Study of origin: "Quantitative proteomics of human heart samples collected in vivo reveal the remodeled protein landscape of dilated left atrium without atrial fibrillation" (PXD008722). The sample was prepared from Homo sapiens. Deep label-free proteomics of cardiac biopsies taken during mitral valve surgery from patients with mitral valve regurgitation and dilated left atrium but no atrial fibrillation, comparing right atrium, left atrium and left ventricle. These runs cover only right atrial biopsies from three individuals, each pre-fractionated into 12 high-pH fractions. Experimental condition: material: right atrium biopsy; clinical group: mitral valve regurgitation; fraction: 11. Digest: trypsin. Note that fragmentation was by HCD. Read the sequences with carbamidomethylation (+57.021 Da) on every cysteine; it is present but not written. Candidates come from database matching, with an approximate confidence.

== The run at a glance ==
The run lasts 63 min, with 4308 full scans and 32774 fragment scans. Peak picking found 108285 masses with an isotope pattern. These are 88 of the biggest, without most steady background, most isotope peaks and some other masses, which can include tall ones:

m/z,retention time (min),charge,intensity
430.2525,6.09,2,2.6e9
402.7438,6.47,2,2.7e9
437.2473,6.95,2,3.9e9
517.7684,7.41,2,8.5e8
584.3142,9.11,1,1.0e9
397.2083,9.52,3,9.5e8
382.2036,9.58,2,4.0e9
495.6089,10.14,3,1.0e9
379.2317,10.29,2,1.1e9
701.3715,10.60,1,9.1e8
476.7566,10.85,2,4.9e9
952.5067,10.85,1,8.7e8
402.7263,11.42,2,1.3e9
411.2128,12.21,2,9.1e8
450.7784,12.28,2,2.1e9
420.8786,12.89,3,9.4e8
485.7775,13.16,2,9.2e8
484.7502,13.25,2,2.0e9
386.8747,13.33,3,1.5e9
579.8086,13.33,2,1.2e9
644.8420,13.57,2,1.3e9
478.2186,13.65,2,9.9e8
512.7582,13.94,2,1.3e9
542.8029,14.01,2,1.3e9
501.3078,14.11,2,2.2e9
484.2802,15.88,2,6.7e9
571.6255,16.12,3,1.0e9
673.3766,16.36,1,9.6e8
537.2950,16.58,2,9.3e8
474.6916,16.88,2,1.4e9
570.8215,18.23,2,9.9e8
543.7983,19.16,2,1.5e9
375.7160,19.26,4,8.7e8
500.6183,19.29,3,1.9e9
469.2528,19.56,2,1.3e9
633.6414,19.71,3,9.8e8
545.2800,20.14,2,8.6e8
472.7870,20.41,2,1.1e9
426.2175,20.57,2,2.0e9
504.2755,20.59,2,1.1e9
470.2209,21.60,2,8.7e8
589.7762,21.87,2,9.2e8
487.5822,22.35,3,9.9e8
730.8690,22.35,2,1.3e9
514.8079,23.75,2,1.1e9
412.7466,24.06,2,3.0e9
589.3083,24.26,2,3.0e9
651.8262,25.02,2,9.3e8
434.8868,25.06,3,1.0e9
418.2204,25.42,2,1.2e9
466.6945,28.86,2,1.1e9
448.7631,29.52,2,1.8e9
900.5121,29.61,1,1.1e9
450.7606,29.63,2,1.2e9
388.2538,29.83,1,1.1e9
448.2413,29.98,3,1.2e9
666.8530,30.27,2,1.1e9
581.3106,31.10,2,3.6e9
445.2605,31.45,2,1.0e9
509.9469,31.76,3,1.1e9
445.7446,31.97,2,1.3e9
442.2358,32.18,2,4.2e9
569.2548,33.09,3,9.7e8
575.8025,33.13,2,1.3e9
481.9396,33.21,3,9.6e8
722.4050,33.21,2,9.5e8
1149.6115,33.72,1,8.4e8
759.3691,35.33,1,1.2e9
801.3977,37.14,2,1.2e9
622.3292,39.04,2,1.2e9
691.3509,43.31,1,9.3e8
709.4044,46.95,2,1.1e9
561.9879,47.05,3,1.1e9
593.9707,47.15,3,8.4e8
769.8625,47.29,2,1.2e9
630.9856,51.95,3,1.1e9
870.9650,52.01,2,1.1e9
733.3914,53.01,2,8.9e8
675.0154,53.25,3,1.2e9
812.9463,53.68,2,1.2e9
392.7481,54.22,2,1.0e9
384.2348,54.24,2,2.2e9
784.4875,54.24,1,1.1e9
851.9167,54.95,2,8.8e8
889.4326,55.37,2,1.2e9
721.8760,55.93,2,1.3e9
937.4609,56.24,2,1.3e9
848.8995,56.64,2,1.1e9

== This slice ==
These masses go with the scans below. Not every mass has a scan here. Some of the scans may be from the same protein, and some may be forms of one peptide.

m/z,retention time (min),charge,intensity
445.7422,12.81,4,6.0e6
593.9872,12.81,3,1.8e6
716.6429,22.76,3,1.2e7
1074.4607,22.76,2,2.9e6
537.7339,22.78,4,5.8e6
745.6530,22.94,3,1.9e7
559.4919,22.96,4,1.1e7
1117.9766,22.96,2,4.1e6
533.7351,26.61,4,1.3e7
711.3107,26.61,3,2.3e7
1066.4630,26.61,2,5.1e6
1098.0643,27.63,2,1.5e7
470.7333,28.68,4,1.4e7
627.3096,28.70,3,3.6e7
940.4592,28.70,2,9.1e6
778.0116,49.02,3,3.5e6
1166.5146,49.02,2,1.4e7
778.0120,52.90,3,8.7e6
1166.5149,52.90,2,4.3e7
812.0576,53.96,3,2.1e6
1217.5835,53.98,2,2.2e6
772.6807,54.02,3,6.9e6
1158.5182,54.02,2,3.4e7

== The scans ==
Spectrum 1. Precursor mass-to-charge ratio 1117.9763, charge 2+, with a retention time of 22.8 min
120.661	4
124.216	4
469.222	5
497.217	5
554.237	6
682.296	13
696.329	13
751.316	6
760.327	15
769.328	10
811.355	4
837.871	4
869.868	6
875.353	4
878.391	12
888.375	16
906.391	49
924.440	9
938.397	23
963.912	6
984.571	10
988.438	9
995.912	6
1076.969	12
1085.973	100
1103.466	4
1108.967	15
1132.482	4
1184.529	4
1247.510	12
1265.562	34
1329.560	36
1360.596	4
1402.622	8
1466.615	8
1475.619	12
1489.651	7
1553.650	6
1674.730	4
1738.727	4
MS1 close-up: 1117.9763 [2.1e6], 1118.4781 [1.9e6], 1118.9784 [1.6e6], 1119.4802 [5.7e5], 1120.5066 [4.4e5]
Peak assignments: y6 = 760.33; y7 = 875.35; y8 = 988.44; y9 = 1103.47; y11 = 1329.56; y12 = 1466.62; y13 = 1553.65; y15 = 1738.73; y15(2+) = 869.87; y16(2+) = 938.40; y17(2+) = 995.91; b4 = 497.22; b5 = 554.24; b6 = 682.30; b7 = 769.33; b8 = 906.39; b10 = 1132.48; b11 = 1247.51; b12 = 1360.60; b13 = 1475.62; y6-CH4SO = 696.33; y7-CH4SO = 811.36; y8-CH4SO = 924.44; y11-CH4SO = 1265.56; y12-CH4SO = 1402.62; y13-CH4SO = 1489.65; y15-CH4SO = 1674.73; y15-CH4SO(2+) = 837.87; y17-CH4SO(2+) = 963.91; b7-H2O = 751.32; b8-H2O = 888.38; a4 = 469.22; a8 = 878.39; parent-CH4SO(2+) = 1085.97; parent-H2O(2+) = 1108.97
Matches:
1. LMDHGQSHPEDIDM(ox)YSTRS | 99%

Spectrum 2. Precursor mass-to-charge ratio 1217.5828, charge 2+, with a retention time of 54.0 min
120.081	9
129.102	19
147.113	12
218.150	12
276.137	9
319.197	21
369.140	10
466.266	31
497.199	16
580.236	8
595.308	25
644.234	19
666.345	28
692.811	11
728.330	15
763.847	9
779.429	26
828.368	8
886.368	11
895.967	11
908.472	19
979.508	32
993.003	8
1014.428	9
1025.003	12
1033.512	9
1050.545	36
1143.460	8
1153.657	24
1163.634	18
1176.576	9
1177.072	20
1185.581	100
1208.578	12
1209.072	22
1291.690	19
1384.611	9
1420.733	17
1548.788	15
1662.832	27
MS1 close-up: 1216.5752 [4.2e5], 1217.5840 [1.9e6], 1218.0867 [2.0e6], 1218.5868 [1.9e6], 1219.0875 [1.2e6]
Peak assignments: y1 = 147.11; y2 = 218.15; y3 = 319.20; y4 = 466.27; y5 = 595.31; y6 = 666.35; y7 = 779.43; y8 = 908.47; y9 = 979.51; y10 = 1050.55; y11 = 1163.63; y12 = 1291.69; y13 = 1420.73; y14 = 1548.79; y15 = 1662.83; y16(2+) = 895.97; y18(2+) = 1033.51; b4 = 369.14; b5 = 497.20; b6 = 644.23; b8 = 886.37; b9 = 1014.43; b12 = 1384.61; b12(2+) = 692.81; b13(2+) = 728.33; b14(2+) = 763.85; b15(2+) = 828.37; y1-H2O = 129.10; y18-NH3(2+) = 1025.00; b6-CH4SO = 580.24; parent-CH4SO(2+) = 1185.58; parent-H2O(2+) = 1208.58; parent-NH3(2+) = 1209.07; int. M(ox)K = 276.14; immonium F = 120.08
Matches:
1. (pyro)-QAADQM(ox)KNQEQLAAELAEFTAK | 99%

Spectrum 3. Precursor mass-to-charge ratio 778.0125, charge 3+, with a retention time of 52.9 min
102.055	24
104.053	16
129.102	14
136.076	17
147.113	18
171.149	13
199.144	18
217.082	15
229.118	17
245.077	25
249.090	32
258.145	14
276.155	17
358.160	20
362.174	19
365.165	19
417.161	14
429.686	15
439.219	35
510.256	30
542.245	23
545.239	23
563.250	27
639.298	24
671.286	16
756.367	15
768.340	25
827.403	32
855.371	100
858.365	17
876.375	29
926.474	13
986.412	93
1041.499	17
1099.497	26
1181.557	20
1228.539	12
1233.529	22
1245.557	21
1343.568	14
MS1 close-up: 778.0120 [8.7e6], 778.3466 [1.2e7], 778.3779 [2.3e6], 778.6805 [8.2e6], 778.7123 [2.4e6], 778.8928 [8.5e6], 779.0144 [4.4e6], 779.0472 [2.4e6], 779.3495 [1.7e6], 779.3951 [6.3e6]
Peak assignments: y1 = 147.11; y2 = 276.16; y3 = 439.22; y4 = 510.26; y5 = 639.30; y6 = 768.34; y7 = 855.37; y8 = 986.41; y9 = 1099.50; y10 = 1228.54; y11 = 1343.57; b2 = 249.09; b3 = 362.17; b5 = 563.25; b8 = 876.38; b11 = 1233.53; y1-H2O = 129.10; y2-H2O = 258.15; b5-H2O = 545.24; b8-H2O = 858.37; int. SE = 217.08; int. LD = 229.12; int. DE = 245.08; int. ELD = 358.16; int. SEEA = 417.16; int. PSELD = 542.25; int. PSELDE = 671.29; immonium E = 102.06; immonium M = 104.05; immonium Y = 136.08
Matches:
1. M(ox)TLSNPSELDELMSEEAYEK | 99%
Further peaks fit a co-eluting peptide: VVIGM(ox)DVAASEFFR, 2+, precursor 778.89. Ions: b2 = 199.14; y6 = 756.37; y7 = 827.40; y8 = 926.47; y9 = 1041.50; y11 = 1245.56

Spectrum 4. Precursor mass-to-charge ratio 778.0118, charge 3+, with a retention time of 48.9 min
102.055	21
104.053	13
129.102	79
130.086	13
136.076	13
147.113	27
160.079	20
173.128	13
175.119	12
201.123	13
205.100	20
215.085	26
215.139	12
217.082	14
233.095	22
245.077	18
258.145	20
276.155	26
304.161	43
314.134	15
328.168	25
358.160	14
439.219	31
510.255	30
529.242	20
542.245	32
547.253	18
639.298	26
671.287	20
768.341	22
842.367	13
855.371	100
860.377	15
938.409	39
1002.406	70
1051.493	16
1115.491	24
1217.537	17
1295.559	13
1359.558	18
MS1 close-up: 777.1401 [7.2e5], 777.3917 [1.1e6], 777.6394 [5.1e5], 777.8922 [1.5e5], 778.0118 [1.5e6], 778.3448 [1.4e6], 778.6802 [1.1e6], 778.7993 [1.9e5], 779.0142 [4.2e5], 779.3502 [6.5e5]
The same precursor as scan 3, but 4 min earlier. A modification may sit on another residue here, which would move the fragments between the two sites. Shared peaks include scan 3's y1, y2, y3, y4, y5, y6 and y7.
Peak assignments: y1 = 147.11; y2 = 276.16; y3 = 439.22; y4 = 510.26; y5 = 639.30; y6 = 768.34; y7 = 855.37; y8 = 1002.41; y9 = 1115.49; y11 = 1359.56; b2 = 233.10; b5 = 547.25; b8 = 860.38; b11 = 1217.54; y1-H2O = 129.10; y1-NH3 = 130.09; y2-H2O = 258.15; y8-CH4SO = 938.41; y9-CH4SO = 1051.49; y11-CH4SO = 1295.56; b2-H2O = 215.09; b3-H2O = 328.17; b5-H2O = 529.24; b8-H2O = 842.37; a2 = 205.10; int. LS-CO = 173.13; int. LS = 201.12; int. TL = 215.14; int. SE = 217.08; int. DE = 245.08; int. PSE = 314.13; int. ELD = 358.16; int. PSELD = 542.25; int. PSELDE = 671.29; immonium E = 102.06; immonium M = 104.05; immonium Y = 136.08
Matches:
1. MTLSNPSELDELM(ox)SEEAYEK | 99%

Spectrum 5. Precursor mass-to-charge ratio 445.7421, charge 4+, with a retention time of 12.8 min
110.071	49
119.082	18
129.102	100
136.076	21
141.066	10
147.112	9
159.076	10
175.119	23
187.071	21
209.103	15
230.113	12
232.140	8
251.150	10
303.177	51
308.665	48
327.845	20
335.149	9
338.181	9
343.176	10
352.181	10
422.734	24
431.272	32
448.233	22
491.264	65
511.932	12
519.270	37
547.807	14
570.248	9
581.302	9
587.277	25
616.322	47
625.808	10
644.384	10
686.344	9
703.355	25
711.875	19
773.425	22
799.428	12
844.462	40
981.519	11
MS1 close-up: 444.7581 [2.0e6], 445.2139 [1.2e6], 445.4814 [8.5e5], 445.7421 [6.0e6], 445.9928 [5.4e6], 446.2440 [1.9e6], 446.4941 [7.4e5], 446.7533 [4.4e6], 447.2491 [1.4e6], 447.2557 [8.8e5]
Peak assignments: y1 = 175.12; y2 = 232.14; y3 = 303.18; y4 = 431.27; y6 = 644.38; y7 = 773.43; y8 = 844.46; y8(2+) = 422.73; y9 = 981.52; y9(2+) = 491.26; y9(3+) = 327.85; y10(2+) = 547.81; y13(2+) = 711.88; b5 = 587.28; b6 = 686.34; b7 = 799.43; b11(2+) = 625.81; y13-NH3(2+) = 703.36; b5-NH3 = 570.25; int. HA = 209.10; int. TQ = 230.11; int. LH = 251.15; immonium H = 110.07
Matches:
1. KTQNDVLHAENVKAGR | 99%

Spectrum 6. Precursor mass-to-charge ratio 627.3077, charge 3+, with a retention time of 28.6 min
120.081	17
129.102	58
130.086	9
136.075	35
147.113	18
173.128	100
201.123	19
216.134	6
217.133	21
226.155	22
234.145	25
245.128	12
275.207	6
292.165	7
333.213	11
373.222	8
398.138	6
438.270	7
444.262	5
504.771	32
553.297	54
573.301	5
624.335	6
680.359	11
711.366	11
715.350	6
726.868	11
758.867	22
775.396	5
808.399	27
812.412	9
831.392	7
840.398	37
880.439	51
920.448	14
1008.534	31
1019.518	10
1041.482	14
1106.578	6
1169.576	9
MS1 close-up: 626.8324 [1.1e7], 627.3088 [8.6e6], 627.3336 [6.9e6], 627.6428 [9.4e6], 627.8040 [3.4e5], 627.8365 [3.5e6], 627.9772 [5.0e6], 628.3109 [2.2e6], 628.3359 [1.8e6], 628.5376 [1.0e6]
Peak assignments: y1 = 147.11; y2 = 275.21; y3 = 438.27; y5 = 624.34; y6 = 711.37; y7 = 812.41; y9 = 1041.48; y10 = 1169.58; y12(2+) = 715.35; y13(2+) = 758.87; y14(2+) = 840.40; b2 = 201.12; y1-H2O = 129.10; y1-NH3 = 130.09; y13-CH4SO(2+) = 726.87; y14-CH4SO(2+) = 808.40; y14-H2O(2+) = 831.39; a2 = 173.13; int. YK = 292.17; int. YSM(ox) = 398.14; immonium Y = 136.08
Matches:
1. SLYSM(ox)IKNDTSGEYKK | 99%

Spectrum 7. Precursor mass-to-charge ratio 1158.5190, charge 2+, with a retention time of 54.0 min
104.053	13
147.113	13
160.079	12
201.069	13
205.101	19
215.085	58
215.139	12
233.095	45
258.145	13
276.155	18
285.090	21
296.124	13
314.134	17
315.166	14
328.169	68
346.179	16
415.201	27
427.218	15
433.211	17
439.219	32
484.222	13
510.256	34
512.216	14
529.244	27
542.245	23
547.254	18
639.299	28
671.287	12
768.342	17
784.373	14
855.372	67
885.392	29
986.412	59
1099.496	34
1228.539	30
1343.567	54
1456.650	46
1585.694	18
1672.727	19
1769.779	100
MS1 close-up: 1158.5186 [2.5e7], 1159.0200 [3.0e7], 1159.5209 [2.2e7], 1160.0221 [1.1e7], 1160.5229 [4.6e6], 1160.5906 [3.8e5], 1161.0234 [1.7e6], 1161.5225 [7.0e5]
Against scan 4, the neutral mass is about 15.99 Da lighter. Shared peaks include that scan's b5, y1, y2, y3, y4, y5, y6 and y7. Shifted by that mass: scan 4's y8 to 986.41, y9 to 1099.50, y11 to 1343.57.
Peak assignments: y1 = 147.11; y2 = 276.16; y3 = 439.22; y4 = 510.26; y5 = 639.30; y6 = 768.34; y7 = 855.37; y8 = 986.41; y9 = 1099.50; y10 = 1228.54; y11 = 1343.57; y12 = 1456.65; y13 = 1585.69; y14 = 1672.73; y15 = 1769.78; y15(2+) = 885.39; b2 = 233.10; b3 = 346.18; b4 = 433.21; b5 = 547.25; y2-H2O = 258.15; b2-H2O = 215.09; b3-H2O = 328.17; b4-H2O = 415.20; b5-H2O = 529.24; a2 = 205.10; int. TL = 215.14; int. PSE-H2O = 296.12; int. PSE = 314.13; int. LSN = 315.17; int. PSEL = 427.22; int. PSELD = 542.25; int. PSELDE = 671.29; immonium M = 104.05
Matches:
1. MTLSNPSELDELMSEEAYEK | 99%

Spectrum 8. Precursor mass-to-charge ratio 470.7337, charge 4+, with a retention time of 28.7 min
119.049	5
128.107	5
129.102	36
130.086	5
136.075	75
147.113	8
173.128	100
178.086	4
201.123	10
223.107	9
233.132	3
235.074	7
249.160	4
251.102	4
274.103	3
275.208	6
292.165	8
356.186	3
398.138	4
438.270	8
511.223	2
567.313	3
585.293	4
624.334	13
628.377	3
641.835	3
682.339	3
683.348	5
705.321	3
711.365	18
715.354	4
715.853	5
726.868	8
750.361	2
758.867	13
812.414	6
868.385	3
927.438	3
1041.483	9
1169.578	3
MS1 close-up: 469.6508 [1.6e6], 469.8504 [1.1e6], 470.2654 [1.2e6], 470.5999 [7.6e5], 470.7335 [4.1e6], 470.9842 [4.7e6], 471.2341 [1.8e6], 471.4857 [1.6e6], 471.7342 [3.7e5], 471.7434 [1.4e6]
Same neutral mass as scan 6, at another charge and at about the same time. Shared peaks include scan 6's y3, y5, y6, y7, y9, y10, y12(2+) and y13(2+).
Peak assignments: y1 = 147.11; y2 = 275.21; y3 = 438.27; y4 = 567.31; y5 = 624.33; y6 = 711.37; y6(2+) = 356.19; y7 = 812.41; y8 = 927.44; y9 = 1041.48; y10 = 1169.58; y10(2+) = 585.29; y11(2+) = 641.84; y12(2+) = 715.35; y13(2+) = 758.87; b2 = 201.12; y1-H2O = 129.10; y1-NH3 = 130.09; y13-CH4SO(2+) = 726.87; y13-NH3(2+) = 750.36; a2 = 173.13; int. YS-CO = 223.11; int. SM(ox) = 235.07; int. YS = 251.10; int. SGE = 274.10; int. YK = 292.17; int. YSM(ox) = 398.14; int. LYSM(ox) = 511.22; immonium Y = 136.08; y12(2+) 13C = 715.85
Matches:
1. SLYSM(ox)IKNDTSGEYKK | 99%

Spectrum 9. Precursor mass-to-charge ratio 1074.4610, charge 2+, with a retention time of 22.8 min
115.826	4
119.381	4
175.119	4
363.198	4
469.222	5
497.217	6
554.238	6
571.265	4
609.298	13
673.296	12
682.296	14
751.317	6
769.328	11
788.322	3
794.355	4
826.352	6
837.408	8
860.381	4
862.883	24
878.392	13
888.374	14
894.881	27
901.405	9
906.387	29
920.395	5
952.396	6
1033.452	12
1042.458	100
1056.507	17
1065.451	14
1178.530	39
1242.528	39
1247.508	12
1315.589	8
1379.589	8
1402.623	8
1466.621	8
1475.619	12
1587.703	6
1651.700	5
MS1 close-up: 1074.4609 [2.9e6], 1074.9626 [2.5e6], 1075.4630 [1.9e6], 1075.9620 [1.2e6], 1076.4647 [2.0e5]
Against scan 1, this peptide measures about 87.03 Da lighter. Shared peaks include that scan's b4, b5, b6, b7, b8, b11 and b13. Shifted by that mass: that scan's y6 to 673.30 (y5 here), y7 to 788.32 (y6 here), y8 to 901.41 (y7 here), y11 to 1242.53 (y10 here), y12 to 1379.59 (y11 here).
Peak assignments: y1 = 175.12; y3 = 363.20; y5 = 673.30; y6 = 788.32; y7 = 901.41; y10 = 1242.53; y11 = 1379.59; y12 = 1466.62; y14 = 1651.70; y14(2+) = 826.35; y15(2+) = 894.88; y16(2+) = 952.40; b4 = 497.22; b5 = 554.24; b6 = 682.30; b7 = 769.33; b8 = 906.39; b11 = 1247.51; b13 = 1475.62; y5-CH4SO = 609.30; y7-CH4SO = 837.41; y10-CH4SO = 1178.53; y11-CH4SO = 1315.59; y12-CH4SO = 1402.62; y14-CH4SO = 1587.70; y14-CH4SO(2+) = 794.36; y15-CH4SO(2+) = 862.88; y16-CH4SO(2+) = 920.40; b7-H2O = 751.32; b8-H2O = 888.37; a4 = 469.22; a8 = 878.39; parent-CH4SO(2+) = 1042.46; parent-H2O(2+) = 1065.45
Matches:
1. LMDHGQSHPEDIDM(ox)YSTR | 99%

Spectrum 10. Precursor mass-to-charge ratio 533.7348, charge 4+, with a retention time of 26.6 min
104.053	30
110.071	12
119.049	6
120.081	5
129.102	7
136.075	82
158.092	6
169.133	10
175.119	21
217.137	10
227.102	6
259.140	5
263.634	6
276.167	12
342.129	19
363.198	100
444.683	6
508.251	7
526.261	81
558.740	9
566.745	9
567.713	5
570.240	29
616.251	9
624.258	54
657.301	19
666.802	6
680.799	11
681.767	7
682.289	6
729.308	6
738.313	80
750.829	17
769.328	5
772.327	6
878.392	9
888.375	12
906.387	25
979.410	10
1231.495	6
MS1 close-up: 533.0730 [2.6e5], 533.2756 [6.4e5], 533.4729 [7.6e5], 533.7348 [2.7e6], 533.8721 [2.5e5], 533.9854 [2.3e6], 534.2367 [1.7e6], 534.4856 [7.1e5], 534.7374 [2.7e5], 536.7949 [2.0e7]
Against scan 9, this peptide measures about 16.00 Da lighter. The peaks in common include scan 9's b7, b8, y1 and y3. Shifted by that mass: that scan's y5 to 657.30, y6 to 772.33.
Peak assignments: y1 = 175.12; y2 = 276.17; y3 = 363.20; y4 = 526.26; y4(2+) = 263.63; y5 = 657.30; y6 = 772.33; b7 = 769.33; b8 = 906.39; b10(2+) = 566.75; b11(2+) = 624.26; b12(2+) = 680.80; b13(2+) = 738.31; b17(2+) = 979.41; y1-NH3 = 158.09; y2-NH3 = 259.14; y4-H2O = 508.25; b8-H2O = 888.38; b13-H2O(2+) = 729.31; a2 = 217.14; a8 = 878.39; int. PE = 227.10; int. PED = 342.13; int. PEDID = 570.24; immonium M = 104.05; immonium H = 110.07; immonium Y = 136.08
Matches:
1. LMDHGQSHPEDIDMYSTR | 99%

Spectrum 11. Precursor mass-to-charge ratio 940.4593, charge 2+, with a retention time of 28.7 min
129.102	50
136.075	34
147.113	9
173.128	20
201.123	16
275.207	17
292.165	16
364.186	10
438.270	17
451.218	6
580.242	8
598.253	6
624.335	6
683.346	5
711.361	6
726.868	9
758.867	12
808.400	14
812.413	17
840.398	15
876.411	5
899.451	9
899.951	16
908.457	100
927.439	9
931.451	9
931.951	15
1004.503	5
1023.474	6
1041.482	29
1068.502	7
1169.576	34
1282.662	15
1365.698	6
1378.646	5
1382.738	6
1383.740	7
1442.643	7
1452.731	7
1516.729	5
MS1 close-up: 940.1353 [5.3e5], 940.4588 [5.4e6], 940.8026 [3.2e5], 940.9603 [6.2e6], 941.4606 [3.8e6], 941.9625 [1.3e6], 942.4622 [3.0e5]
Same neutral mass as scan 8, at another charge and at about the same time. Recurring here: scan 8's y3, y5, y6, y7, y8, y9, y10 and y13(2+).
Peak assignments: y1 = 147.11; y2 = 275.21; y3 = 438.27; y5 = 624.34; y6 = 711.36; y7 = 812.41; y8 = 927.44; y9 = 1041.48; y10 = 1169.58; y11 = 1282.66; y13 = 1516.73; y13(2+) = 758.87; y14(2+) = 840.40; b2 = 201.12; b3 = 364.19; b4 = 451.22; b5 = 598.25; b9 = 1068.50; b13 = 1442.64; y1-H2O = 129.10; y9-H2O = 1023.47; y12-CH4SO = 1365.70; y13-CH4SO = 1452.73; y13-CH4SO(2+) = 726.87; y14-CH4SO(2+) = 808.40; b5-H2O = 580.24; b9-CH4SO = 1004.50; b13-CH4SO = 1378.65; a2 = 173.13; parent-CH4SO(2+) = 908.46; parent-H2O(2+) = 931.45; parent-NH3(2+) = 931.95; int. YK = 292.17; immonium Y = 136.08
Matches:
1. SLYSM(ox)IKNDTSGEYKK | 99%

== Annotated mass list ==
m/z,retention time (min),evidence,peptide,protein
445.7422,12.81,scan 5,KTQNDVLHAENVKAGR,RDX
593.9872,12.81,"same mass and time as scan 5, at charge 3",KTQNDVLHAENVKAGR,RDX
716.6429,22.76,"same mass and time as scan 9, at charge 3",LMDHGQSHPEDIDM(ox)YSTR,APOOL
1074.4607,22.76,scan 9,LMDHGQSHPEDIDM(ox)YSTR,APOOL
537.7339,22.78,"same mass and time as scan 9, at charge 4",LMDHGQSHPEDIDM(ox)YSTR,APOOL
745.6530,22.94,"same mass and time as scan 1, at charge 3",LMDHGQSHPEDIDM(ox)YSTRS,APOOL
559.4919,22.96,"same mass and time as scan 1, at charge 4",LMDHGQSHPEDIDM(ox)YSTRS,APOOL
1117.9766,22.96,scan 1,LMDHGQSHPEDIDM(ox)YSTRS,APOOL
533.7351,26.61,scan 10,LMDHGQSHPEDIDMYSTR,APOOL
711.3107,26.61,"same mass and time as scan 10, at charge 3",LMDHGQSHPEDIDMYSTR,APOOL
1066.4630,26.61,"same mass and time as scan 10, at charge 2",LMDHGQSHPEDIDMYSTR,APOOL
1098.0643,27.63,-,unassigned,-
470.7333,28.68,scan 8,SLYSM(ox)IKNDTSGEYKK,ANXA6
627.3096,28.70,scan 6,SLYSM(ox)IKNDTSGEYKK,ANXA6
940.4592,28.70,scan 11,SLYSM(ox)IKNDTSGEYKK,ANXA6
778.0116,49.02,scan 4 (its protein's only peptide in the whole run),MTLSNPSELDELM(ox)SEEAYEK,GCSH (rests on one peptide)
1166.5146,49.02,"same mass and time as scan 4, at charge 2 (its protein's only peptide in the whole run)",MTLSNPSELDELM(ox)SEEAYEK,GCSH (rests on one peptide)
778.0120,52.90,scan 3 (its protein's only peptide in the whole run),M(ox)TLSNPSELDELMSEEAYEK,GCSH (rests on one peptide)
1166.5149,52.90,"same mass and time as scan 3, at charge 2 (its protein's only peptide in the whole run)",M(ox)TLSNPSELDELMSEEAYEK,GCSH (rests on one peptide)
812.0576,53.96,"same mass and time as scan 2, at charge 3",(pyro)-QAADQM(ox)KNQEQLAAELAEFTAK,RDX
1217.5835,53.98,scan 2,(pyro)-QAADQM(ox)KNQEQLAAELAEFTAK,RDX
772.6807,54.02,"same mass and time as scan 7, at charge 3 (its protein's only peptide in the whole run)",MTLSNPSELDELMSEEAYEK,GCSH (rests on one peptide)
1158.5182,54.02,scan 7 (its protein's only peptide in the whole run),MTLSNPSELDELMSEEAYEK,GCSH (rests on one peptide)

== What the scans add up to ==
- Scans 1, 9 and 10: 2 peptides of MICOS complex subunit MIC27 (APOOL, Q6UXV4). These scans cover residues 250-268 of its 268 residues.
- Scans 2 and 5: 2 peptides of Radixin (RDX, P35241). These scans cover residues 406-427 and 544-559 of its 583 residues.